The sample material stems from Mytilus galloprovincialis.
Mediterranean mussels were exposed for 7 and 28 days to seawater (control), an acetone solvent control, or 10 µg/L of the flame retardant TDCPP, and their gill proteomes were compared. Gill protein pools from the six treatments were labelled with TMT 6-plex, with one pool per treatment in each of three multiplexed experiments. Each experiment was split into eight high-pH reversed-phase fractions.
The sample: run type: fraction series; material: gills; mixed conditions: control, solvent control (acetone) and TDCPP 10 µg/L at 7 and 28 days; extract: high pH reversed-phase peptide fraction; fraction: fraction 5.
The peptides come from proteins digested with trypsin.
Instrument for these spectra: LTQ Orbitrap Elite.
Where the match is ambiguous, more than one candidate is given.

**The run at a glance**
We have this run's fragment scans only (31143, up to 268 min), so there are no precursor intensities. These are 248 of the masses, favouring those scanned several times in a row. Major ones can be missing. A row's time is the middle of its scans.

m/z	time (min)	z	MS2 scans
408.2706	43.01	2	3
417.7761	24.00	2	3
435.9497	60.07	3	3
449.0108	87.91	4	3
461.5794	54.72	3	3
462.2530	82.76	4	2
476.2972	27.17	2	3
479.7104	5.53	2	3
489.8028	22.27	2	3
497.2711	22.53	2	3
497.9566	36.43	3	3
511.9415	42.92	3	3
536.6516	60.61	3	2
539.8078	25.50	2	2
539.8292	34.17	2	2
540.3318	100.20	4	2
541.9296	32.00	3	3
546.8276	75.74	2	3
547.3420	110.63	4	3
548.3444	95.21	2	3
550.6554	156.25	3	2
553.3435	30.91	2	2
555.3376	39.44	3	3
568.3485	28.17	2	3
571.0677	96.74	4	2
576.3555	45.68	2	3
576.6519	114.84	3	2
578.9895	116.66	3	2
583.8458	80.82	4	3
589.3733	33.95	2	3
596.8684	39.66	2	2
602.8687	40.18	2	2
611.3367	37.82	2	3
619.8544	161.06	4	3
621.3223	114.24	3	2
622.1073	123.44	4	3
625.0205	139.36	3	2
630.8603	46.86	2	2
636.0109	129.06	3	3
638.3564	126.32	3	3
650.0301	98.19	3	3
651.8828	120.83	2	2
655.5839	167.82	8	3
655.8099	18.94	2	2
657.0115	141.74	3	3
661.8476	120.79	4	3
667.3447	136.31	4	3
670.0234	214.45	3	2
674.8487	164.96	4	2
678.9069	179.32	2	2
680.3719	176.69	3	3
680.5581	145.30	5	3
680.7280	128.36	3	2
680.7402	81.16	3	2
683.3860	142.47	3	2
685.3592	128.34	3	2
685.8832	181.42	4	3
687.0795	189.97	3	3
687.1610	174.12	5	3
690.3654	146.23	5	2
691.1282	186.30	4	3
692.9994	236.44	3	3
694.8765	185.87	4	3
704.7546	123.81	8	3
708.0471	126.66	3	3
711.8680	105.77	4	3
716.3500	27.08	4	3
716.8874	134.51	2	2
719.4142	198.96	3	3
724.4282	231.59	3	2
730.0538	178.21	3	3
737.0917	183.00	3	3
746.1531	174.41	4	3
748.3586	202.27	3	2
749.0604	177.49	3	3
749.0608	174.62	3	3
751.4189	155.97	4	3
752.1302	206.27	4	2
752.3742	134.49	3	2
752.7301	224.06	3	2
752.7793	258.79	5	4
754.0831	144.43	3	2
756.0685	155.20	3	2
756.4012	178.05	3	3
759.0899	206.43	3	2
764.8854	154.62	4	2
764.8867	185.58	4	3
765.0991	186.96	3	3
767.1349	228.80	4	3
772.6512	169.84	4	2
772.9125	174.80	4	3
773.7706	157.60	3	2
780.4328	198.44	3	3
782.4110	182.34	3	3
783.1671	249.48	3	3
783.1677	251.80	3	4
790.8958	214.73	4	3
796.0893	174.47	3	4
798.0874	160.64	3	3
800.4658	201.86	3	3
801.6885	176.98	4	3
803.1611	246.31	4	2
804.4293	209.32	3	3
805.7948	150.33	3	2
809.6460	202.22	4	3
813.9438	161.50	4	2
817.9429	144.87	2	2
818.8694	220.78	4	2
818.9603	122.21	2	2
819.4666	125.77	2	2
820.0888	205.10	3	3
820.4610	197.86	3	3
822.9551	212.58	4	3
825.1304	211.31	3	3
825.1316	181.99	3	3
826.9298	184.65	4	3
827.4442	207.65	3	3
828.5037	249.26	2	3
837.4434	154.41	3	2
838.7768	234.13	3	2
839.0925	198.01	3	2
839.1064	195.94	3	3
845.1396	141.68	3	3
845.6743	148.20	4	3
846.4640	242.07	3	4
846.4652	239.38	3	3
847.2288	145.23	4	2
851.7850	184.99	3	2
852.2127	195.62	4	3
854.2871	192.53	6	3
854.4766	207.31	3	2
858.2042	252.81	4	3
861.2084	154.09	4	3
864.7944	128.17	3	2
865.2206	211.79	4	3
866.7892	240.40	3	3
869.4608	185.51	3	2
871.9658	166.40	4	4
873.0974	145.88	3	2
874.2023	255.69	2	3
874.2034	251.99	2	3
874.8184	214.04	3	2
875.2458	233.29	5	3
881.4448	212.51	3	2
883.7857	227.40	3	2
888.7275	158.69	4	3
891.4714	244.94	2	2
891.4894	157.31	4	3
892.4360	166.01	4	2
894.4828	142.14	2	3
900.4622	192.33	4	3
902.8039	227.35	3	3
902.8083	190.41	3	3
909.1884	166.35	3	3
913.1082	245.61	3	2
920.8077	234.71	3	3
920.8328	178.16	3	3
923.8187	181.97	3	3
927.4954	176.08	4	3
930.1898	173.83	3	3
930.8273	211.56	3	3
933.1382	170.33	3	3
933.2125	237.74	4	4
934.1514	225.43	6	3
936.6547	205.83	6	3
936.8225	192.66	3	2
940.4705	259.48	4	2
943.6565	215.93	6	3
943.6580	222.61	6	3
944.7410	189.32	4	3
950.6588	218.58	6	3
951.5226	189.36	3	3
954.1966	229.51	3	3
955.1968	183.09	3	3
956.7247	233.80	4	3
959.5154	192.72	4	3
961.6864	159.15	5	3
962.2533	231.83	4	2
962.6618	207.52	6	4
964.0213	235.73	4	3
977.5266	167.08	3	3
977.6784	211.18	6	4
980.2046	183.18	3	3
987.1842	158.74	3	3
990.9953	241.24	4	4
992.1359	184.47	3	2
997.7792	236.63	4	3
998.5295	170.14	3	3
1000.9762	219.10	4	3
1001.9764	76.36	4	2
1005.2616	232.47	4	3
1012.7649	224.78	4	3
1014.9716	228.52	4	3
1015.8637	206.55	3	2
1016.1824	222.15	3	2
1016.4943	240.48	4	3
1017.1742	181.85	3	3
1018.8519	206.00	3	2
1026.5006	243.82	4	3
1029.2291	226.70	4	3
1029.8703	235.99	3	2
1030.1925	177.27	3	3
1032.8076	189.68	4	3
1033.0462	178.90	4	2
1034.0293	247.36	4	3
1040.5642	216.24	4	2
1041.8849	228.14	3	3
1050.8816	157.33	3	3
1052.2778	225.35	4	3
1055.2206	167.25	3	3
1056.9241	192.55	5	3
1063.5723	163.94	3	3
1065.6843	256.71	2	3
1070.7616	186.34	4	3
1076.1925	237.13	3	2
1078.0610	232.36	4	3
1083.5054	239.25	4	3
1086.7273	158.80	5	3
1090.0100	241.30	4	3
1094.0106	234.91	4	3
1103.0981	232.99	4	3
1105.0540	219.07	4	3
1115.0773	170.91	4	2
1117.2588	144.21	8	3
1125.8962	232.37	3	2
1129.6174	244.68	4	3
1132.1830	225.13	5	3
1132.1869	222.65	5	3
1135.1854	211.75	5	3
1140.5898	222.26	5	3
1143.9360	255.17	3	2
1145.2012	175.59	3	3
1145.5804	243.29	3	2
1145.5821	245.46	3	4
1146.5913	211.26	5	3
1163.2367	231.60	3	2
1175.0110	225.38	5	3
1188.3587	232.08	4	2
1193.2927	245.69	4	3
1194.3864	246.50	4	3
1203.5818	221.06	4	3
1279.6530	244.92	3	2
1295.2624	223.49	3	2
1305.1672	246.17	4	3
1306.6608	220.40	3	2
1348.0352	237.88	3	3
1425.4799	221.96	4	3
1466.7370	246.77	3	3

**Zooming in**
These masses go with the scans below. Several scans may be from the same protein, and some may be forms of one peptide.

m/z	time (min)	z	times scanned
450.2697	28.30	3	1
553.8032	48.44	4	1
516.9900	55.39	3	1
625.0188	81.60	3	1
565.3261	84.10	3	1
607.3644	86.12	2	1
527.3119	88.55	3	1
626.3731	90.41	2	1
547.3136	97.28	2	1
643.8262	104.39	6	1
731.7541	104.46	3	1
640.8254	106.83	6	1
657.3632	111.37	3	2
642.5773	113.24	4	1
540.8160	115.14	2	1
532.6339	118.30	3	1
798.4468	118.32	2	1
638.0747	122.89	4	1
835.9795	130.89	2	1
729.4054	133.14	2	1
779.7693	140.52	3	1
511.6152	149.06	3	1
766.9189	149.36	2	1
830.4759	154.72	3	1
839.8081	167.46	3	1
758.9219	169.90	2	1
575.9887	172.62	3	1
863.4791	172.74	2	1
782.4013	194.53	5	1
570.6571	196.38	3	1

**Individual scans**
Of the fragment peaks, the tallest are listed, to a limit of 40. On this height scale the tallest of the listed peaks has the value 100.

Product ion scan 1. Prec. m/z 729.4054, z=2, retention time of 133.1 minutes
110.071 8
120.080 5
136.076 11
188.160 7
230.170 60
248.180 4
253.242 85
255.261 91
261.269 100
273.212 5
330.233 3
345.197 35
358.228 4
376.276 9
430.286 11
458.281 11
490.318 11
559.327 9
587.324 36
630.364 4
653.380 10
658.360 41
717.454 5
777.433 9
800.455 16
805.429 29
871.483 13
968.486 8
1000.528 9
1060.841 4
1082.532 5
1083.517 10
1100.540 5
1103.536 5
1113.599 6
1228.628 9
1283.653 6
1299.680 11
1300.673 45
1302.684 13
Peak annotations: 376.276 is y1 +K[TMT6plex] | 490.318 is y2 +N | 653.380 is y3 +Y | 800.455 is y4 +F | 871.483 is y5 +A | 1000.528 is y6 +E | 345.197 is b1 +[TMT6plex]-D | 458.281 is b2 +L | 587.324 is b3 +E | 658.360 is b4 +A | 805.429 is b5 +F | 968.486 is b6 +Y | 1082.532 is b7 +N | 430.286 is a2 | 559.327 is a3 | 630.364 is a4 | 777.433 is a5 | 120.080 is imm(F) | 136.076 is imm(Y) | 230.170 is cleaved tag
Assignment: [TMT6plex]-DLEAFYNK[TMT6plex]
Confidence: 99%
From: Uncharacterized protein (MGAL_10B010213, A0A8B6DEU3)

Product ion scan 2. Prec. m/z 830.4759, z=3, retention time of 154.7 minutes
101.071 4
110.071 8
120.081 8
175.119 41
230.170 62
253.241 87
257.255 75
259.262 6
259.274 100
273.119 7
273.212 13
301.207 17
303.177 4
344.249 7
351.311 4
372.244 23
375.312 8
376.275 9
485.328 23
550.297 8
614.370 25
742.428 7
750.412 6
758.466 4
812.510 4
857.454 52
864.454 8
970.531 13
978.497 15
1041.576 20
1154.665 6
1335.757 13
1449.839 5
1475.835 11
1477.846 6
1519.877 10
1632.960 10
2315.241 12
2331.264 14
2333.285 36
Peak annotations: 175.119 is y1 +R | 550.297 is y4 +FID | 750.412 is y6 +SI | 864.454 is y7 +N | 978.497 is y8 +N | 1335.757 is y9 +K[TMT6plex] | 1519.877 is y11 +AI | 1632.960 is y12 +L | 301.207 is b1 +[TMT6plex]-A | 372.244 is b2 +A | 485.328 is b3 +L | 614.370 is b4 +E | 742.428 is b5 +Q | 857.454 is b6 +D | 970.531 is b7 +L | 1041.576 is b8 +A | 1154.665 is b9 +I | 273.119 is y2-NH3 | 273.212 is a1 | 344.249 is a2 | 101.071 is imm(Q) | 120.081 is imm(F) | 230.170 is cleaved tag
Assignment: [TMT6plex]-AALEQDLAIK[TMT6plex]NNSIFIDR
Confidence: 99%
From: Tektin (MGAL_10B026084, A0A8B6GHQ1)

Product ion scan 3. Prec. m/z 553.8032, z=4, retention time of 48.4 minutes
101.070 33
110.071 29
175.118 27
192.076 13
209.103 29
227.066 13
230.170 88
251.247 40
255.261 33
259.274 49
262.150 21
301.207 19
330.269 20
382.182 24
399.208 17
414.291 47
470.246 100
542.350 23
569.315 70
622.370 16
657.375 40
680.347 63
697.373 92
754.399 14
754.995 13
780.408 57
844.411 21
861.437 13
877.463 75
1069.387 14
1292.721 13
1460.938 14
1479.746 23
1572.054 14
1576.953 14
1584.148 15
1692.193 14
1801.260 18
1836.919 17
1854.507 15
Peak annotations: 175.118 is y1 +R | 262.150 is y2 +S | 399.208 is y3 +H | 470.246 is y4 +A | 569.315 is y5 +V | 697.373 is y6 +Q | 844.411 is y7 +M[Oxidation] | 301.207 is b1 +[TMT6plex]-A | 414.291 is b2 +I | 542.350 is b3 +Q | 657.375 is b4 +D | 382.182 is y3-NH3 | 680.347 is y6-NH3 | 780.408 is y7-CH4SO | 877.463 is y8-CH4SO | 209.103 is internal-AH | 101.070 is imm(Q) | 110.071 is imm(H) | 230.170 is cleaved tag
Assignment: [TMT6plex]-AIQDK[TMT6plex]EQPM[Oxidation]QVAHSR
Confidence: 99%
From: Tektin (MGAL_10B026084, A0A8B6GHQ1)

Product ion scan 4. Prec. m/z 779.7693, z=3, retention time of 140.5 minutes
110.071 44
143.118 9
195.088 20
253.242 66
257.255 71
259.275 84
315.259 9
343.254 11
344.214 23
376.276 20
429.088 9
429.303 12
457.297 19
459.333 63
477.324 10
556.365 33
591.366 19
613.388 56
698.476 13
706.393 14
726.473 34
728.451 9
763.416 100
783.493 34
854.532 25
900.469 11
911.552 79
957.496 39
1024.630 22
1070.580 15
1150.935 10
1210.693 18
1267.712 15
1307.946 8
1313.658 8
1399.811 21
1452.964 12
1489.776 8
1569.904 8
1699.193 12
Peak annotations: 376.276 is y1 +K[TMT6plex] | 477.324 is y2 +T | 591.366 is y3 +N | 706.393 is y4 +D | 763.416 is y5 +G | 900.469 is y6 +H | 957.496 is y7 +G | 1070.580 is y8 +L | 1313.658 is y11 +ADG | 344.214 is b1 +[TMT6plex]-N | 457.297 is b2 +I | 556.365 is b3 +V | 613.388 is b4 +G | 726.473 is b5 +I | 783.493 is b6 +G | 854.532 is b7 +A | 911.552 is b8 +G | 1024.630 is b9 +I | 1210.693 is b11 +AD | 1267.712 is b12 +G | 429.303 is a2 | 698.476 is a5 | 195.088 is internal-GH | 110.071 is imm(H)
Assignment: [TMT6plex]-NIVGIGAGIADGLGHGDNTK[TMT6plex]
Confidence: 99%
From: Glycerol-3-phosphate dehydrogenase [NAD(+)] (MGAL_10B089656, A0A8B6H6J5)

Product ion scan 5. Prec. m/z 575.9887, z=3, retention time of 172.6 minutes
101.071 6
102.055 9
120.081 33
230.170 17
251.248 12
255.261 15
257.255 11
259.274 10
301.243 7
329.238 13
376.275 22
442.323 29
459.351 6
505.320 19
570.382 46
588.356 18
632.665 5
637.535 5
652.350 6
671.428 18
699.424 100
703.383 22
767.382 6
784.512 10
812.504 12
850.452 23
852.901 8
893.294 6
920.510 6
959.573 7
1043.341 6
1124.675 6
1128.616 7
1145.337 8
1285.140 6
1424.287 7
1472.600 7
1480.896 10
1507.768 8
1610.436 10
Peak annotations: 376.275 is y1 +K[TMT6plex] | 505.320 is y2 +E | 652.350 is y3 +M[Oxidation] | 767.382 is y4 +D | 329.238 is b1 +[TMT6plex]-V | 442.323 is b2 +L | 570.382 is b3 +Q | 699.424 is b4 +E | 812.504 is b5 +I | 959.573 is b6 +F | 588.356 is y3-CH4SO | 703.383 is y4-CH4SO | 850.452 is y5-CH4SO | 301.243 is a1 | 671.428 is a4 | 784.512 is a5 | 101.071 is imm(Q) | 102.055 is imm(E) | 120.081 is imm(F) | 230.170 is cleaved tag
Assignment: [TMT6plex]-VLQEIFDM[Oxidation]EK[TMT6plex]
Confidence: 99%
From: Tektin (MGAL_10B026084, A0A8B6GHQ1)

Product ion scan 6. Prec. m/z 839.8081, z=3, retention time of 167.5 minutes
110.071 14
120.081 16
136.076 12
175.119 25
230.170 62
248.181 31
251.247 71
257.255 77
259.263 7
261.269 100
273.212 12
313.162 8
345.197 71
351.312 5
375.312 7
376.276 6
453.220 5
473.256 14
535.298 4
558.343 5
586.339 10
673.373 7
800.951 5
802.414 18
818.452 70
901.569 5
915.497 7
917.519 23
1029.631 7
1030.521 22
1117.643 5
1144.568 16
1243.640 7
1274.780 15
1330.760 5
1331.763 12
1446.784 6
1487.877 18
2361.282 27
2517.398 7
Peak annotations: 175.119 is y1 +R | 535.298 is y5 | 818.452 is y8 +PSV | 917.519 is y9 +V | 1274.780 is y10 +K[TMT6plex] | 1487.877 is y12 +NV | 345.197 is b1 +[TMT6plex]-N[Deamidated] | 473.256 is b2 +Q | 586.339 is b3 +L | 673.373 is b4 +S | 802.414 is b5 +E | 915.497 is b6 +L | 1030.521 is b7 +D | 1144.568 is b8 +N | 1243.640 is b9 +V | 800.951 is b10^2 +K[TMT6plex] | 558.343 is a3 | 2517.398 is parent | 120.081 is imm(F) | 230.170 is cleaved tag
Assignment: [TMT6plex]-N[Deamidated]QLSELDNVK[TMT6plex]VPSVFAAAR
Confidence: 99%
From: Tektin (MGAL_10B026084, A0A8B6GHQ1)

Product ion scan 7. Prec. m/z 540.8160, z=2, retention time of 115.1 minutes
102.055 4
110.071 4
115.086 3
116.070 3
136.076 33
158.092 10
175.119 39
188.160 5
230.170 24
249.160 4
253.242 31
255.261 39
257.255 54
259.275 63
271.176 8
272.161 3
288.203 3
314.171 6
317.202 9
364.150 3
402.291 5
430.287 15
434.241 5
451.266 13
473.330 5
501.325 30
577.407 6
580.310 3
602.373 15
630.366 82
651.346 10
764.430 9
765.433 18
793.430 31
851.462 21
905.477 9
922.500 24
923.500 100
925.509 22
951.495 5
Peak annotations: 175.119 is y1 +R | 288.203 is y2 +L | 451.266 is y3 +Y | 580.310 is y4 +E | 651.346 is y5 +A | 764.430 is y6 +L | 317.202 is b1 +[TMT6plex]-S | 430.287 is b2 +L | 501.325 is b3 +A | 630.366 is b4 +E | 793.430 is b5 +Y | 158.092 is y1-NH3 | 271.176 is y2-NH3 | 434.241 is y3-NH3 | 402.291 is a2 | 473.330 is a3 | 602.373 is a4 | 765.433 is a5 | 314.171 is internal-LAE | 364.150 is internal-AEY | 102.055 is imm(E) | 136.076 is imm(Y) | 230.170 is cleaved tag
Assignment: [TMT6plex]-SLAEYLR
Confidence: 99%
From: Nucleolar protein 56 (AM593_02179, A0A3L5TU74)

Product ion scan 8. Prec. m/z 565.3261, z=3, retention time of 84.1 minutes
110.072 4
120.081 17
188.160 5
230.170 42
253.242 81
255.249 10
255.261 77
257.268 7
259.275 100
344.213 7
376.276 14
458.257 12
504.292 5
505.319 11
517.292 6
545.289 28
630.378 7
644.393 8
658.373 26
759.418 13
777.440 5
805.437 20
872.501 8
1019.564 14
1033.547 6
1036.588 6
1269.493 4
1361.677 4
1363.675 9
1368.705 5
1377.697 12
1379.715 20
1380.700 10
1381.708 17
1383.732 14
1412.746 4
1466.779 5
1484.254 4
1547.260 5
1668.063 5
Peak annotations: 376.276 is y1 +K[TMT6plex] | 505.319 is y2 +E | 344.213 is b1 +[TMT6plex]-N | 458.257 is b2 +N | 545.289 is b3 +S | 658.373 is b4 +I | 805.437 is b5 +F | 1033.547 is b7 +ID | 644.393 is y3-NH3 | 759.418 is y4-NH3 | 872.501 is y5-NH3 | 1019.564 is y6-NH3 | 517.292 is a3 | 630.378 is a4 | 120.081 is imm(F) | 230.170 is cleaved tag
Assignment: [TMT6plex]-NNSIFIDREK[TMT6plex]
Confidence: 99%
From: Tektin (MGAL_10B026084, A0A8B6GHQ1)

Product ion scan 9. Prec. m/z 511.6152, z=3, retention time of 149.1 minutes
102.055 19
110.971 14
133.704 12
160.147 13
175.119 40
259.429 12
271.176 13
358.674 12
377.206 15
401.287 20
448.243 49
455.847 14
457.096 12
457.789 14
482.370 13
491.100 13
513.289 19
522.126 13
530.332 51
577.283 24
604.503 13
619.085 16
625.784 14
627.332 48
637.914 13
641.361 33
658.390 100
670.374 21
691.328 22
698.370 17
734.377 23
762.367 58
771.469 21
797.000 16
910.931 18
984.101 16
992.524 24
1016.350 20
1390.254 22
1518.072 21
Peak annotations: 175.119 is y1 +R | 401.287 is y3 +LL | 530.332 is y4 +E | 658.390 is y5 +Q | 771.469 is y6 +L | 377.206 is b1 +[TMT6plex]-M[Oxidation] | 448.243 is b2 +A | 577.283 is b3 +E | 691.328 is b4 +N | 762.367 is b5 +A | 271.176 is y2-NH3 | 641.361 is y5-NH3 | 513.289 is b3-CH4SO | 627.332 is b4-CH4SO | 698.370 is b5-CH4SO | 102.055 is imm(E)
Assignment: [TMT6plex]-M[Oxidation]AENALQELLR
Confidence: 99%
From: Tektin (MGAL_10B026084, A0A8B6GHQ1)

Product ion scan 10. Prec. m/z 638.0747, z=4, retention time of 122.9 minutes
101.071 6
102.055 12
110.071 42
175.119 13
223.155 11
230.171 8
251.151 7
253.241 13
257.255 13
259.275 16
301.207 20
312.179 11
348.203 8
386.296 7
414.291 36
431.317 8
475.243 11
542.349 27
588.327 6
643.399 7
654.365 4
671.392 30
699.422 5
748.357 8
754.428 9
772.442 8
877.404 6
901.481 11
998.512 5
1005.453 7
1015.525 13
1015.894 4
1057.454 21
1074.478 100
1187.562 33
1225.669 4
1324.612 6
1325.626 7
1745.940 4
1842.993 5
Peak annotations: 175.119 is y1 +R | 312.179 is y2 +H | 475.243 is y3 +Y | 588.327 is y4 +L | 748.357 is y5 +C[Carbamidomethyl] | 877.404 is y6 +E | 1005.453 is y7 +Q | 1074.478 is y8 +S[Dehydrated] | 1187.562 is y9 +I | 1324.612 is y10 +H | 301.207 is b1 +[TMT6plex]-A | 414.291 is b2 +L | 542.349 is b3 +Q | 671.392 is b4 +E | 772.442 is b5 +T | 901.481 is b6 +E | 1015.525 is b7 +N | 1225.669 is b9 +PL | 1057.454 is y8-NH3 | 654.365 is b4-NH3 | 754.428 is b5-H2O | 386.296 is a2 | 643.399 is a4 | 223.155 is internal-LH-CO | 251.151 is internal-LH | 348.203 is internal-PLH | 101.071 is imm(Q) | 102.055 is imm(E) | 110.071 is imm(H) | 230.171 is cleaved tag | 1325.626 is y10+i
Assignment: [TMT6plex]-ALQETENPLHIS[Dehydrated]QEC[Carbamidomethyl]LYHR
Confidence: 90%
From: Tektin (MGAL_10B026084, A0A8B6GHQ1)

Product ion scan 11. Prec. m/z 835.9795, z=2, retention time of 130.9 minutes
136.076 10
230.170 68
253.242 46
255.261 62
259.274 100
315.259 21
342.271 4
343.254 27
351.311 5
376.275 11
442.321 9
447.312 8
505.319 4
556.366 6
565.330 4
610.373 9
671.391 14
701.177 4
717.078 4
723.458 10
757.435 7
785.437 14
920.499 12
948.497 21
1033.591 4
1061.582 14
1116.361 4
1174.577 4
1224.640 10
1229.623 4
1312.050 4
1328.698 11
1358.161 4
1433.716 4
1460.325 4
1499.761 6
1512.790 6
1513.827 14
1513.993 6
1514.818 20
Peak annotations: 376.275 is y1 +K[TMT6plex] | 447.312 is y2 +A | 610.373 is y3 +Y | 723.458 is y4 +L | 1229.623 is y8 | 1328.698 is y9 +V | 343.254 is b1 +[TMT6plex]-I | 442.321 is b2 +V | 556.366 is b3 +N | 671.391 is b4 +D | 785.437 is b5 +N | 948.497 is b6 +Y | 1061.582 is b7 +L | 1224.640 is b8 +Y | 315.259 is a1 | 757.435 is a5 | 920.499 is a6 | 1033.591 is a7 | 136.076 is imm(Y) | 230.170 is cleaved tag
Assignment: [TMT6plex]-IVNDNYLYAK[TMT6plex]
Confidence: 99%
From: Nucleolar protein 56 (AM593_02179, A0A3L5TU74)

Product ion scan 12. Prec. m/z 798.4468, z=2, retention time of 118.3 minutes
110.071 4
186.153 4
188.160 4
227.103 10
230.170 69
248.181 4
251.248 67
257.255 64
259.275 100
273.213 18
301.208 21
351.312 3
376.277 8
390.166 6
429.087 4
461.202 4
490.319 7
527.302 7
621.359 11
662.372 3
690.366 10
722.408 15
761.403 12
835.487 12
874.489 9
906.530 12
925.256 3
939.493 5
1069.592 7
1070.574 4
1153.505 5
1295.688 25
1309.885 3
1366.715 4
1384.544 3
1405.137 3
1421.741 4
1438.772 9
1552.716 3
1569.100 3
Peak annotations: 376.277 is y1 +K[TMT6plex] | 490.319 is y2 +N | 621.359 is y3 +M | 722.408 is y4 +T | 835.487 is y5 +L | 906.530 is y6 +A | 1069.592 is y7 +Y | 1295.688 is y9 +PE | 301.208 is b1 +[TMT6plex]-A | 527.302 is b3 +PE | 690.366 is b4 +Y | 761.403 is b5 +A | 874.489 is b6 +L | 273.213 is a1 | 662.372 is a4 | 390.166 is internal-PEY | 461.202 is internal-PEYA | 230.170 is cleaved tag
Assignment: [TMT6plex]-APEYALTMNK[TMT6plex]
Confidence: 99%
From: TLDc domain-containing protein (MGAL_10B090142, A0A8B6D4H3)

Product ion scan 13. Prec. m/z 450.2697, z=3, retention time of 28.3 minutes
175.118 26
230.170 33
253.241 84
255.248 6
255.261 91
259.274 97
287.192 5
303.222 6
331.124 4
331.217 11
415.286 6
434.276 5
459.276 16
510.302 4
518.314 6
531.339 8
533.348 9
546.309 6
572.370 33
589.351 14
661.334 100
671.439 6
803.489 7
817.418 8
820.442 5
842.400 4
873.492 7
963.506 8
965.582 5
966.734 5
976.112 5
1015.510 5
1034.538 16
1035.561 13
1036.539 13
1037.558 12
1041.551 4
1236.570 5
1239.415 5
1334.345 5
Peak annotations: 175.118 is y1 +R | 803.489 is y5 | 331.217 is b1 +[TMT6plex]-T | 459.276 is b2 +Q | 546.309 is b3 +S | 661.334 is b4 +D | 817.418 is b6 +VG | 572.370 is y3-NH3 | 671.439 is y4-NH3 | 873.492 is y6-NH3 | 303.222 is a1 | 518.314 is a3 | 331.124 is internal-QSD | 230.170 is cleaved tag
Assignment: [TMT6plex]-TQSDVGK[TMT6plex]R
Confidence: 99%
From: Tektin (MGAL_10B026084, A0A8B6GHQ1)

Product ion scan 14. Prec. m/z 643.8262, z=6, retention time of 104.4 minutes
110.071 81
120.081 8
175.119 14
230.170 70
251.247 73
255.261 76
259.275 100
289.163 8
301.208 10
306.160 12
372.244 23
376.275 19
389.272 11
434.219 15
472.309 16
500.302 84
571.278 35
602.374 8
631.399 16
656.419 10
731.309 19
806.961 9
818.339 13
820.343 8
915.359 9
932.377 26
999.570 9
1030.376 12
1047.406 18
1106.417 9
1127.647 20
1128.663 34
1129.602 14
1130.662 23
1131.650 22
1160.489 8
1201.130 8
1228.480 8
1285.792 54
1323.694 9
Peak annotations: 175.119 is y1 +R | 306.160 is y2 +M | 434.219 is y3 +Q | 571.278 is y4 +H | 731.309 is y5 +C[Carbamidomethyl] | 818.339 is y6 +S | 932.377 is y7 +N | 1047.406 is y8 +D | 1160.489 is y9 +L | 301.208 is b1 +[TMT6plex]-A | 372.244 is b2 +A | 500.302 is b3 +Q | 915.359 is y7-NH3 | 1030.376 is y8-NH3 | 472.309 is a3 | 110.071 is imm(H) | 120.081 is imm(F) | 230.170 is cleaved tag
Assignment: [TMT6plex]-AAQHELEK[TMT6plex]DEGDK[TMT6plex]FNALNLDNSC[Carbamidomethyl]HQMR
Confidence: 90%
From: Tektin (MGAL_10B026084, A0A8B6GHQ1)

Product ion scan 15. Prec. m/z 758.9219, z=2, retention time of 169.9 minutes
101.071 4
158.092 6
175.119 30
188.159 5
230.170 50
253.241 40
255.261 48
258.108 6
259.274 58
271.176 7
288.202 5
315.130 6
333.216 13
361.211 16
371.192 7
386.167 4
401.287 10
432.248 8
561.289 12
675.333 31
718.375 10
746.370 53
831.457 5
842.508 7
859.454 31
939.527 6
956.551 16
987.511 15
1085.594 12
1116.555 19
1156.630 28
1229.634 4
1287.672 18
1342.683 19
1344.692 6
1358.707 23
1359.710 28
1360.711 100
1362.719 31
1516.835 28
Relative to scan 9, the neutral mass is about 15.99 Da lighter. Recurring here: scan 9's y1 and y3. Moved by the same mass: scan 9's b1 to 361.211, b2 to 432.248, b3 to 561.289, b4 to 675.333, b5 to 746.370.
Peak annotations: 175.119 is y1 +R | 288.202 is y2 +L | 401.287 is y3 +L | 842.508 is y7 | 956.551 is y8 +N | 1085.594 is y9 +E | 1156.630 is y10 +A | 361.211 is b1 +[TMT6plex]-M | 432.248 is b2 +A | 561.289 is b3 +E | 675.333 is b4 +N | 746.370 is b5 +A | 859.454 is b6 +L | 987.511 is b7 +Q | 1116.555 is b8 +E | 1229.634 is b9 +L | 158.092 is y1-NH3 | 271.176 is y2-NH3 | 939.527 is y8-NH3 | 333.216 is a1 | 718.375 is a5 | 831.457 is a6 | 1516.835 is parent | 315.130 is internal-AEN | 371.192 is internal-LQE | 386.167 is internal-AENA | 101.071 is imm(Q) | 230.170 is cleaved tag
Assignment: [TMT6plex]-MAENALQELLR
Confidence: 99%
From: Tektin (MGAL_10B026084, A0A8B6GHQ1)

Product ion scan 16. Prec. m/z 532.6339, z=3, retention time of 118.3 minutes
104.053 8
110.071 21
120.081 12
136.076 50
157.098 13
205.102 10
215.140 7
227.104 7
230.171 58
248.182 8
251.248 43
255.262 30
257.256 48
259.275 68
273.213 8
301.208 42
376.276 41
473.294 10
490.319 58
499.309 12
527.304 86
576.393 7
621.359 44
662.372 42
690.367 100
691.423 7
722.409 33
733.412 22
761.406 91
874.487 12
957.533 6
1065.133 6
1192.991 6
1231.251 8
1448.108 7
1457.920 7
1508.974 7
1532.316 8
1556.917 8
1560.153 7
The same neutral mass as scan 12, at another charge and at about the same time. The peaks in common include scan 12's b3, b4, b5, b6, y1, y2, y3 and y4.
Peak annotations: 376.276 is y1 +K[TMT6plex] | 490.319 is y2 +N | 621.359 is y3 +M | 722.409 is y4 +T | 301.208 is b1 +[TMT6plex]-A | 527.304 is b3 +PE | 690.367 is b4 +Y | 761.406 is b5 +A | 874.487 is b6 +L | 473.294 is y2-NH3 | 957.533 is b7-H2O | 273.213 is a1 | 499.309 is a3 | 662.372 is a4 | 733.412 is a5 | 215.140 is internal-LT | 227.104 is internal-PE | 104.053 is imm(M) | 136.076 is imm(Y) | 230.171 is cleaved tag
Assignment: [TMT6plex]-APEYALTMNK[TMT6plex]
Confidence: 99%
From: TLDc domain-containing protein (MGAL_10B090142, A0A8B6D4H3)

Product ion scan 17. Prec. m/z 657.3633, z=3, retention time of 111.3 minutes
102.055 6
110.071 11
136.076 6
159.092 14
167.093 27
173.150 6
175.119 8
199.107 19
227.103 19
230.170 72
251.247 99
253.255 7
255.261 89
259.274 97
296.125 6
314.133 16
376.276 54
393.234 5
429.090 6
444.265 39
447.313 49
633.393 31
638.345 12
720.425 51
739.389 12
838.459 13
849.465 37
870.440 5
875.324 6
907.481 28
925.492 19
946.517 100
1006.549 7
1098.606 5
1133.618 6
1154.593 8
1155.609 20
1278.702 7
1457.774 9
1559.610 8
Peak annotations: 376.276 is y1 +K[TMT6plex] | 447.313 is y2 +A | 633.393 is y3 +W | 720.425 is y4 +S | 849.465 is y5 +E | 946.517 is y6 +P | 444.265 is b2 +[TMT6plex]-VD | 638.345 is b3 +H[Carbamidomethyl] | 739.389 is b4 +T | 838.459 is b5 +V | 925.492 is b6 +S | 907.481 is b6-H2O | 1006.549 is b7-H2O | 199.107 is internal-PE-CO | 227.103 is internal-PE | 296.125 is internal-PES-H2O | 314.133 is internal-PES | 102.055 is imm(E) | 110.071 is imm(H) | 159.092 is imm(W) | 230.170 is cleaved tag
Assignment: [TMT6plex]-VDH[Carbamidomethyl]TVSVPESWAK[TMT6plex]
Confidence: 75%
From: Tektin (MGAL_10B026084, A0A8B6GHQ1), if the peptide is right

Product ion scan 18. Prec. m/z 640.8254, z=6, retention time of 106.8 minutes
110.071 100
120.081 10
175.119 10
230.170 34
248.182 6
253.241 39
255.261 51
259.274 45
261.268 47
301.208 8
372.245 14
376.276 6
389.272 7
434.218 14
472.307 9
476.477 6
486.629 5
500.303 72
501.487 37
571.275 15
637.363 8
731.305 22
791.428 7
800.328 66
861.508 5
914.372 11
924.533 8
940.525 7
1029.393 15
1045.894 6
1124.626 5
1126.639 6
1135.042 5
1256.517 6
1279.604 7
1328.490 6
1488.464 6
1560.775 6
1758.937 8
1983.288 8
Peak annotations: 175.119 is y1 +R | 434.218 is y3 +QM | 571.275 is y4 +H | 731.305 is y5 +C[Carbamidomethyl] | 800.328 is y6 +S[Dehydrated] | 914.372 is y7 +N | 1029.393 is y8 +D | 1256.517 is y10 +NL | 301.208 is b1 +[TMT6plex]-A | 372.245 is b2 +A | 500.303 is b3 +Q | 637.363 is b4 +H | 472.307 is a3 | 110.071 is imm(H) | 120.081 is imm(F) | 230.170 is cleaved tag
Assignment: [TMT6plex]-AAQHELEK[TMT6plex]DEGDK[TMT6plex]FNALNLDNS[Dehydrated]C[Carbamidomethyl]HQMR
Confidence: 40%
From: Tektin (MGAL_10B026084, A0A8B6GHQ1), if the peptide is right

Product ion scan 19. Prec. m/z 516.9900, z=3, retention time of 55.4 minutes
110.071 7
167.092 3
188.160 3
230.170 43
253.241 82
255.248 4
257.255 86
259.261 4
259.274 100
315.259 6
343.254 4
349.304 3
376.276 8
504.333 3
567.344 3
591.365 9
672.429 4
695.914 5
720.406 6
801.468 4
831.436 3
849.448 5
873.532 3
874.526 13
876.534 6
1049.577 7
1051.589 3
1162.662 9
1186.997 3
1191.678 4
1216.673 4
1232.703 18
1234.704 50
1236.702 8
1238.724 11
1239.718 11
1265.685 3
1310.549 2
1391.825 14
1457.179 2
Peak annotations: 376.276 is y1 +K[TMT6plex] | 504.333 is y2 +Q | 591.365 is y3 +S | 720.406 is y4 +E | 849.448 is y5 +E | 343.254 is b1 +[TMT6plex]-L | 831.436 is y5-H2O | 315.259 is a1 | 230.170 is cleaved tag
Assignment: [TMT6plex]-LK[TMT6plex]EESQK[TMT6plex]
Confidence: 90%
From: Endoplasmic reticulum resident protein 29 (MGAL_10B002933, A0A8B6FHR2)

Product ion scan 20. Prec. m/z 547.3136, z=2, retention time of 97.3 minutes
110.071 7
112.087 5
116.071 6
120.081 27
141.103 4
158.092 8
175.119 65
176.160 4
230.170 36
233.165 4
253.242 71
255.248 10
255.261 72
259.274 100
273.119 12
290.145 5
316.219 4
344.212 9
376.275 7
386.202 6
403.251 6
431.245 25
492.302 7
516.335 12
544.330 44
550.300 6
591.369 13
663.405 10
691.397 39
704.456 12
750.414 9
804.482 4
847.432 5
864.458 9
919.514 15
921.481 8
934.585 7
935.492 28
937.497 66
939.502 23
Peak annotations: 175.119 is y1 +R | 290.145 is y2 +D | 550.300 is y4 +FI | 750.414 is y6 +SL | 344.212 is b1 +[TMT6plex]-N | 431.245 is b2 +S | 544.330 is b3 +L | 691.397 is b4 +F | 804.482 is b5 +I | 919.514 is b6 +D | 158.092 is y1-NH3 | 273.119 is y2-NH3 | 386.202 is y3-NH3 | 316.219 is a1 | 403.251 is a2 | 516.335 is a3 | 663.405 is a4 | 112.087 is imm(R-NH3) | 120.081 is imm(F) | 230.170 is cleaved tag
Assignment: [TMT6plex]-NSLFIDR
Confidence: 50%
Alternative assignments: [TMT6plex]-NSIFIDR (50%)
From: Tektin (MGAL_10B026084, A0A8B6GHQ1)

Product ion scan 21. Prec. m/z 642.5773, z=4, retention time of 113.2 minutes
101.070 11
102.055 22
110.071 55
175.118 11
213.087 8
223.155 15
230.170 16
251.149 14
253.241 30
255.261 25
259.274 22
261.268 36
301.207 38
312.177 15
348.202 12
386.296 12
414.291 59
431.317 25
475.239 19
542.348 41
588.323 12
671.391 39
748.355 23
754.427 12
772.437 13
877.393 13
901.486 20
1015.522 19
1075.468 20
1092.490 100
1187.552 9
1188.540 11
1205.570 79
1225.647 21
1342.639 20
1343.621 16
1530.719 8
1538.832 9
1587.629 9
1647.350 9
Compared with scan 10, the neutral mass is about 18.01 Da heavier. Shared peaks include that scan's b7, b9, y1, y2, y3, y4, y5 and y6. Moved by the same mass: that scan's y8 to 1092.490, y9 to 1205.570, y10 to 1342.639.
Peak annotations: 175.118 is y1 +R | 312.177 is y2 +H | 475.239 is y3 +Y | 588.323 is y4 +L | 748.355 is y5 +C[Carbamidomethyl] | 877.393 is y6 +E | 1092.490 is y8 +SQ | 1205.570 is y9 +I | 1342.639 is y10 +H | 301.207 is b1 +[TMT6plex]-A | 414.291 is b2 +L | 542.348 is b3 +Q | 671.391 is b4 +E | 772.437 is b5 +T | 901.486 is b6 +E | 1015.522 is b7 +N | 1225.647 is b9 +PL | 1075.468 is y8-NH3 | 1187.552 is y9-H2O | 1188.540 is y9-NH3 | 754.427 is b5-H2O | 386.296 is a2 | 223.155 is internal-LH-CO | 251.149 is internal-LH | 348.202 is internal-PLH | 101.070 is imm(Q) | 102.055 is imm(E) | 110.071 is imm(H) | 230.170 is cleaved tag
Assignment: [TMT6plex]-ALQETENPLHISQEC[Carbamidomethyl]LYHR
Confidence: 99%
From: Tektin (MGAL_10B026084, A0A8B6GHQ1)

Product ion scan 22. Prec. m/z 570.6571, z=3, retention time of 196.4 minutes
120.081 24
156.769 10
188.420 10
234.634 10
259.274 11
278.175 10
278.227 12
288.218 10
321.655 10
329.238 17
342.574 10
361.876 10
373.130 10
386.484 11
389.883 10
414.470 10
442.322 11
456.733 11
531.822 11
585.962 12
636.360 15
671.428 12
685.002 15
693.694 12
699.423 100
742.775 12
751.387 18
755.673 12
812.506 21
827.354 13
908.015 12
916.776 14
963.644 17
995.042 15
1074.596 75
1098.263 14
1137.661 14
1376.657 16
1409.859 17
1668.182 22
Relative to scan 5, the neutral mass is about 15.99 Da lighter. Shared peaks include scan 5's b1, b2, b4 and b5. Shifted by that mass: scan 5's y3 to 636.360, y4 to 751.387.
Peak annotations: 636.360 is y3 +MEK[TMT6plex] | 751.387 is y4 +D | 329.238 is b1 +[TMT6plex]-V | 442.322 is b2 +L | 699.423 is b4 +QE | 812.506 is b5 +I | 1074.596 is b7 +FD | 671.428 is a4 | 120.081 is imm(F)
Assignment: [TMT6plex]-VLQEIFDMEK[TMT6plex]
Confidence: 99%
From: Tektin (MGAL_10B026084, A0A8B6GHQ1)

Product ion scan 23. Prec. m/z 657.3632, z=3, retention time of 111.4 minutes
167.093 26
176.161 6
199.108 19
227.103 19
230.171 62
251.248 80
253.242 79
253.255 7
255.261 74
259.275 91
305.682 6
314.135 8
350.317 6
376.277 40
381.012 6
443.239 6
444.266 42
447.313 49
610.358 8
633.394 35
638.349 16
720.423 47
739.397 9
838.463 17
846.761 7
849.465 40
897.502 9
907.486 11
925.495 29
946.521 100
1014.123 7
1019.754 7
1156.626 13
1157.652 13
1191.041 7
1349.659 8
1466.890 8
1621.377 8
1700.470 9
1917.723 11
Peak annotations: 376.277 is y1 +K[TMT6plex] | 447.313 is y2 +A | 633.394 is y3 +W | 720.423 is y4 +S | 849.465 is y5 +E | 946.521 is y6 +P | 444.266 is b2 +[TMT6plex]-VD | 638.349 is b3 +H[Carbamidomethyl] | 739.397 is b4 +T | 838.463 is b5 +V | 925.495 is b6 +S | 907.486 is b6-H2O | 897.502 is a6 | 199.108 is internal-PE-CO | 227.103 is internal-PE | 314.135 is internal-PES | 230.171 is cleaved tag
Assignment: [TMT6plex]-VDH[Carbamidomethyl]TVSVPESWAK[TMT6plex]
Confidence: 75%
From: Tektin (MGAL_10B026084, A0A8B6GHQ1), if the peptide is right

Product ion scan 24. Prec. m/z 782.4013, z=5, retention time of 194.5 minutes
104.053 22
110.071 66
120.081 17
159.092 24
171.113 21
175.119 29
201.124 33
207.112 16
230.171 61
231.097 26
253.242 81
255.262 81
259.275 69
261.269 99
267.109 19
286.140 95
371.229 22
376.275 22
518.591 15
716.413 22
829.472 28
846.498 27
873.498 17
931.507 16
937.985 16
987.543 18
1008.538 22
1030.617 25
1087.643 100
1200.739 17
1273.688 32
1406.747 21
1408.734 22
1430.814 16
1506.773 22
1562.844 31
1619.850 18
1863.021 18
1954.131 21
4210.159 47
Peak annotations: 175.119 is y1 +R | 846.498 is y5 | 1030.617 is y7 +AL | 1087.643 is y8 +G | 1200.739 is y9 +I | 1430.814 is y11 +TE | 171.113 is b2 +IG | 286.140 is b3 +D | 1406.747 is b10 | 1619.850 is b12 +VN | 829.472 is y5-NH3 | 104.053 is imm(M) | 110.071 is imm(H) | 120.081 is imm(F) | 159.092 is imm(W) | 230.171 is cleaved tag
Assignment: IGDISFWK[TMT6plex]TEVNHETDNMMTEIGALNEAK[TMT6plex]R
Confidence: 90%
From: Tektin (MGAL_10B026084, A0A8B6GHQ1)

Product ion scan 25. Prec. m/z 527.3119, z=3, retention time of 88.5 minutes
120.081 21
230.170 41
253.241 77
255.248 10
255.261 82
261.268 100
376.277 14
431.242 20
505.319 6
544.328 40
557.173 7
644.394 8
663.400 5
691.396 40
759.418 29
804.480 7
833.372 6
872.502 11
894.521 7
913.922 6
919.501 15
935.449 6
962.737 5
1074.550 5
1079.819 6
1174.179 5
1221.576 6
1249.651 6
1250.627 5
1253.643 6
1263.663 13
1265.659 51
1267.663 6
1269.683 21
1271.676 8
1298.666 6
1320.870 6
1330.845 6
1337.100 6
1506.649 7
Peak annotations: 376.277 is y1 +K[TMT6plex] | 505.319 is y2 +E | 431.242 is b2 +[TMT6plex]-NS | 544.328 is b3 +L | 691.396 is b4 +F | 804.480 is b5 +I | 919.501 is b6 +D | 644.394 is y3-NH3 | 759.418 is y4-NH3 | 872.502 is y5-NH3 | 663.400 is a4 | 120.081 is imm(F) | 230.170 is cleaved tag
Assignment: [TMT6plex]-NSLFIDREK[TMT6plex]
Confidence: 50%
Alternative assignments: [TMT6plex]-NSIFIDREK[TMT6plex] (50%)
From: Tektin (MGAL_10B026084, A0A8B6GHQ1)

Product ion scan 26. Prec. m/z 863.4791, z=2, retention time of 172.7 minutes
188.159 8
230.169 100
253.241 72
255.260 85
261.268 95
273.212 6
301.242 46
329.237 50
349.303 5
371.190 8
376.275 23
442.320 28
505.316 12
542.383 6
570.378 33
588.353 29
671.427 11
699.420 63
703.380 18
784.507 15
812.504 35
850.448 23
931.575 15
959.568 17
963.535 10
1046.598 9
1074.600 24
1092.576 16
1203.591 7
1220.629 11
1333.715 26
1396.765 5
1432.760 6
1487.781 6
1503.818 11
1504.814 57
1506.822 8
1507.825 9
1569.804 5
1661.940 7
The same neutral mass as scan 5, in a different charge state and at about the same time. Shared peaks include scan 5's b1, b2, b3, b4, b5, b6, y1 and y2.
Peak annotations: 376.275 is y1 +K[TMT6plex] | 505.316 is y2 +E | 329.237 is b1 +[TMT6plex]-V | 442.320 is b2 +L | 570.378 is b3 +Q | 699.420 is b4 +E | 812.504 is b5 +I | 959.568 is b6 +F | 1074.600 is b7 +D | 588.353 is y3-CH4SO | 703.380 is y4-CH4SO | 850.448 is y5-CH4SO | 963.535 is y6-CH4SO | 1092.576 is y7-CH4SO | 1220.629 is y8-CH4SO | 1333.715 is y9-CH4SO | 301.242 is a1 | 542.383 is a3 | 671.427 is a4 | 784.507 is a5 | 931.575 is a6 | 1046.598 is a7 | 371.190 is internal-LQE | 230.169 is cleaved tag
Assignment: [TMT6plex]-VLQEIFDM[Oxidation]EK[TMT6plex]
Confidence: 99%
From: Tektin (MGAL_10B026084, A0A8B6GHQ1)

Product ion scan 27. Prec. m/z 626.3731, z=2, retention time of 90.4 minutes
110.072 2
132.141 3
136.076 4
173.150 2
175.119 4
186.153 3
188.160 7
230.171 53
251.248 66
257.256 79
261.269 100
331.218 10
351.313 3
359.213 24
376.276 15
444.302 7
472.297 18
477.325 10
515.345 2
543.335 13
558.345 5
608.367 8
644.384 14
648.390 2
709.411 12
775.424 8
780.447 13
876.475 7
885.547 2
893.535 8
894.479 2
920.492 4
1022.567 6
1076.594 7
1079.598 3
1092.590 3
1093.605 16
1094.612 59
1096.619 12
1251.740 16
Peak annotations: 376.276 is y1 +K[TMT6plex] | 477.325 is y2 +T | 608.367 is y3 +M | 780.447 is y5 +TA | 893.535 is y6 +I | 359.213 is b1 +[TMT6plex]-E | 472.297 is b2 +I | 644.384 is b4 +TA | 775.424 is b5 +M | 876.475 is b6 +T | 331.218 is a1 | 444.302 is a2 | 1251.740 is parent | 230.171 is cleaved tag
Assignment: [TMT6plex]-EITAMTK[TMT6plex]
Confidence: 60%
Alternative assignments: [TMT6plex]-EIATMTK[TMT6plex] (35%)
From: B box-type domain-containing protein (MGAL_10B088082, A0A8B6CCE4), if the peptide is right

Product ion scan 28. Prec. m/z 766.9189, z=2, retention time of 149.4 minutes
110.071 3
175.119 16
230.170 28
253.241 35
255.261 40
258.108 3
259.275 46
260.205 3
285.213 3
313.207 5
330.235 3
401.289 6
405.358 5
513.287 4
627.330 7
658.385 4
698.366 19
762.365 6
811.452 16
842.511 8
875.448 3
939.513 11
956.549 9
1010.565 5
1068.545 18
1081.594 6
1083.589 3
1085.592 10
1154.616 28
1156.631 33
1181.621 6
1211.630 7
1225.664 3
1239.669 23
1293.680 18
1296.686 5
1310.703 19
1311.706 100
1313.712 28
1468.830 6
Same neutral mass as scan 9, in a different charge state and at about the same time. Shared peaks include that scan's b5, y1, y3 and y5.
Peak annotations: 175.119 is y1 +R | 401.289 is y3 +LL | 658.385 is y5 +QE | 842.511 is y7 +AL | 956.549 is y8 +N | 1085.592 is y9 +E | 1156.631 is y10 +A | 762.365 is b5 | 875.448 is b6 +L | 513.287 is b3-CH4SO | 627.330 is b4-CH4SO | 698.366 is b5-CH4SO | 811.452 is b6-CH4SO | 939.513 is b7-CH4SO | 1068.545 is b8-CH4SO | 230.170 is cleaved tag
Assignment: [TMT6plex]-M[Oxidation]AENALQELLR
Confidence: 99%
From: Tektin (MGAL_10B026084, A0A8B6GHQ1)

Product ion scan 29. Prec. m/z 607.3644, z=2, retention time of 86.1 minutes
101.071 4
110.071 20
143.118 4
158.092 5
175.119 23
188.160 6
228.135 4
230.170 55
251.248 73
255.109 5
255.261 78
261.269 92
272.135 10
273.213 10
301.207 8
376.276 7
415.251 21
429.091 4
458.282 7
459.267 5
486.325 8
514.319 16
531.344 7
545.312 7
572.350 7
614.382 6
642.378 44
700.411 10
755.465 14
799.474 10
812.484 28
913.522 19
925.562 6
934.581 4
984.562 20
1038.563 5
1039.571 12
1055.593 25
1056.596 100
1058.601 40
Peak annotations: 175.119 is y1 +R | 459.267 is y4 +GLN | 572.350 is y5 +L | 700.411 is y6 +Q | 799.474 is y7 +V | 913.522 is y8 +N | 301.207 is b1 +[TMT6plex]-A | 415.251 is b2 +N | 514.319 is b3 +V | 642.378 is b4 +Q | 755.465 is b5 +L | 812.484 is b6 +G | 925.562 is b7 +L | 158.092 is y1-NH3 | 272.135 is y2-NH3 | 273.213 is a1 | 486.325 is a3 | 614.382 is a4 | 101.071 is imm(Q) | 230.170 is cleaved tag
Assignment: [TMT6plex]-ANVQLGLNR
Confidence: 99%
From: Tektin (MGAL_10B026084, A0A8B6GHQ1)

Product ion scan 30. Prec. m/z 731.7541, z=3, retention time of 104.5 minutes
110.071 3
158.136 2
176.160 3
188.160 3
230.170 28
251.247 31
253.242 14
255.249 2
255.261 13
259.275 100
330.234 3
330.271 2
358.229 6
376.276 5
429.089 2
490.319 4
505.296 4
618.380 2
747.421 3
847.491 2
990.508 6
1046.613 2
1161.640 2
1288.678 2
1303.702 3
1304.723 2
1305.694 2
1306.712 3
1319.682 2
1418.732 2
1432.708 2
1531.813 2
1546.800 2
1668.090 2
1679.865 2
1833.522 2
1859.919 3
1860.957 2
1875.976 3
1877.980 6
Peak annotations: 376.276 is y1 +K[TMT6plex] | 490.319 is y2 +N | 358.229 is b1 +[TMT6plex]-Q | 505.296 is b2 +F | 618.380 is b3 +L | 747.421 is b4 +E | 990.508 is b6 +QD | 330.234 is a1 | 230.170 is cleaved tag
Assignment: [TMT6plex]-QFLEQDK[TMT6plex]ENINK[TMT6plex]
Confidence: 90%
From: TLDc domain-containing protein (MGAL_10B090142, A0A8B6D4H3)

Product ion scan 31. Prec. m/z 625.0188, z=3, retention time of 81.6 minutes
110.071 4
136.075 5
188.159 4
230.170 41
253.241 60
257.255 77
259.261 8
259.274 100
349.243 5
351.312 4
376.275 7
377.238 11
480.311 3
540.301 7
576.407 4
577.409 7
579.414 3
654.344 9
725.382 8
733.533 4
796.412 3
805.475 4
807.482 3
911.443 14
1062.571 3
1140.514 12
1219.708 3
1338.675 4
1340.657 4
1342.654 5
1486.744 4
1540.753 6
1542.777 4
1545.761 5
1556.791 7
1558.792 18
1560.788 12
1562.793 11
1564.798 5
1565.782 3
Peak annotations: 376.275 is y1 +K[TMT6plex] | 733.533 is y2 +K[TMT6plex] | 1219.708 is y7 | 377.238 is b1 +[TMT6plex]-F | 540.301 is b2 +Y | 654.344 is b3 +N | 725.382 is b4 +A | 796.412 is b5 +A | 911.443 is b6 +D | 1140.514 is b8 +ND | 349.243 is a1 | 136.075 is imm(Y) | 230.170 is cleaved tag
Assignment: [TMT6plex]-FYNAADNDK[TMT6plex]K[TMT6plex]
Confidence: 99%
From: Endoplasmic reticulum resident protein 29 (MGAL_10B002933, A0A8B6FHR2)

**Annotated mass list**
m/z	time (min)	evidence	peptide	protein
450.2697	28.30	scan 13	[TMT6plex]-TQSDVGK[TMT6plex]R	Tektin (A0A8B6GHQ1)
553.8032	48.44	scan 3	[TMT6plex]-AIQDK[TMT6plex]EQPM[Oxidation]QVAHSR	Tektin (A0A8B6GHQ1)
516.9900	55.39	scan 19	[TMT6plex]-LK[TMT6plex]EESQK[TMT6plex]	Endoplasmic reticulum resident protein 29 (A0A8B6FHR2)
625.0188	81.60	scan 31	[TMT6plex]-FYNAADNDK[TMT6plex]K[TMT6plex]	Endoplasmic reticulum resident protein 29 (A0A8B6FHR2)
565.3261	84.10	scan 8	[TMT6plex]-NNSIFIDREK[TMT6plex]	Tektin (A0A8B6GHQ1)
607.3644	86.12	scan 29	[TMT6plex]-ANVQLGLNR	Tektin (A0A8B6GHQ1)
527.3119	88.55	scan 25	[TMT6plex]-NSLFIDREK[TMT6plex] (I or L uncertain)	Tektin (A0A8B6GHQ1)
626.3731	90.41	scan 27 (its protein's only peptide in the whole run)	[TMT6plex]-EITAMTK[TMT6plex] (uncertain)	B box-type domain-containing protein (A0A8B6CCE4), if the peptide is right (rests on one peptide)
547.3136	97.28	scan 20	[TMT6plex]-NSLFIDR (I or L uncertain)	Tektin (A0A8B6GHQ1)
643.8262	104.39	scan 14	[TMT6plex]-AAQHELEK[TMT6plex]DEGDK[TMT6plex]FNALNLDNSC[Carbamidomethyl]HQMR	Tektin (A0A8B6GHQ1)
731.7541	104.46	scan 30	[TMT6plex]-QFLEQDK[TMT6plex]ENINK[TMT6plex]	TLDc domain-containing protein (A0A8B6D4H3)
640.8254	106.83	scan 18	[TMT6plex]-AAQHELEK[TMT6plex]DEGDK[TMT6plex]FNALNLDNS[Dehydrated]C[Carbamidomethyl]HQMR (only a guess)	Tektin (A0A8B6GHQ1), if the peptide is right
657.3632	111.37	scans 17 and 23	[TMT6plex]-VDH[Carbamidomethyl]TVSVPESWAK[TMT6plex] (uncertain)	Tektin (A0A8B6GHQ1), if the peptide is right
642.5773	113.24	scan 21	[TMT6plex]-ALQETENPLHISQEC[Carbamidomethyl]LYHR	Tektin (A0A8B6GHQ1)
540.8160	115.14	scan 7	[TMT6plex]-SLAEYLR	Nucleolar protein 56 (A0A3L5TU74)
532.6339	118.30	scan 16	[TMT6plex]-APEYALTMNK[TMT6plex]	TLDc domain-containing protein (A0A8B6D4H3)
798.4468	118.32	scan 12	[TMT6plex]-APEYALTMNK[TMT6plex]	TLDc domain-containing protein (A0A8B6D4H3)
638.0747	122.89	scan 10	[TMT6plex]-ALQETENPLHIS[Dehydrated]QEC[Carbamidomethyl]LYHR	Tektin (A0A8B6GHQ1)
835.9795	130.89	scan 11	[TMT6plex]-IVNDNYLYAK[TMT6plex]	Nucleolar protein 56 (A0A3L5TU74)
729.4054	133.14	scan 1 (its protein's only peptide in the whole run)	[TMT6plex]-DLEAFYNK[TMT6plex]	Uncharacterized protein (A0A8B6DEU3) (rests on one peptide)
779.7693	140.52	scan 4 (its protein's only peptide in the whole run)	[TMT6plex]-NIVGIGAGIADGLGHGDNTK[TMT6plex]	Glycerol-3-phosphate dehydrogenase [NAD(+)] (A0A8B6H6J5) (rests on one peptide)
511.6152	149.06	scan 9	[TMT6plex]-M[Oxidation]AENALQELLR	Tektin (A0A8B6GHQ1)
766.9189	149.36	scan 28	[TMT6plex]-M[Oxidation]AENALQELLR	Tektin (A0A8B6GHQ1)
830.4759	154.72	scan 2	[TMT6plex]-AALEQDLAIK[TMT6plex]NNSIFIDR	Tektin (A0A8B6GHQ1)
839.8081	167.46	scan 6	[TMT6plex]-N[Deamidated]QLSELDNVK[TMT6plex]VPSVFAAAR	Tektin (A0A8B6GHQ1)
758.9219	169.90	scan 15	[TMT6plex]-MAENALQELLR	Tektin (A0A8B6GHQ1)
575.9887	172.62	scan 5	[TMT6plex]-VLQEIFDM[Oxidation]EK[TMT6plex]	Tektin (A0A8B6GHQ1)
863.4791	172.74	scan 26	[TMT6plex]-VLQEIFDM[Oxidation]EK[TMT6plex]	Tektin (A0A8B6GHQ1)
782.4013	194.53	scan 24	IGDISFWK[TMT6plex]TEVNHETDNMMTEIGALNEAK[TMT6plex]R	Tektin (A0A8B6GHQ1)
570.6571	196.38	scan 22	[TMT6plex]-VLQEIFDMEK[TMT6plex]	Tektin (A0A8B6GHQ1)

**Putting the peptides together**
- Scans 2, 3, 5, 6, 8, 9, 10, 13, 14, 15, 20, 21, 22, 24, 25, 26, 28 and 29: 13 peptides of Tektin (MGAL_10B026084, A0A8B6GHQ1). These scans cover residues 121-139, 190-197, 202-231, 236-254, 292-327, 420-429, 437-451, 492-502 and 505-524 of its 541 residues. Scans 17, 18 and 23 may belong here too.
- Scans 7 and 11: 2 peptides of Nucleolar protein 56 (AM593_02179, A0A3L5TU74). These scans cover residues 143-152 and 220-226 of its 458 residues.
- Scans 12, 16 and 30: 2 peptides of TLDc domain-containing protein (MGAL_10B090142, A0A8B6D4H3). These scans cover residues 6-17 and 105-114 of its 484 residues.
- Scans 19 and 31: 2 peptides of Endoplasmic reticulum resident protein 29 (MGAL_10B002933, A0A8B6FHR2). These scans cover residues 160-169 and 183-189 of its 257 residues.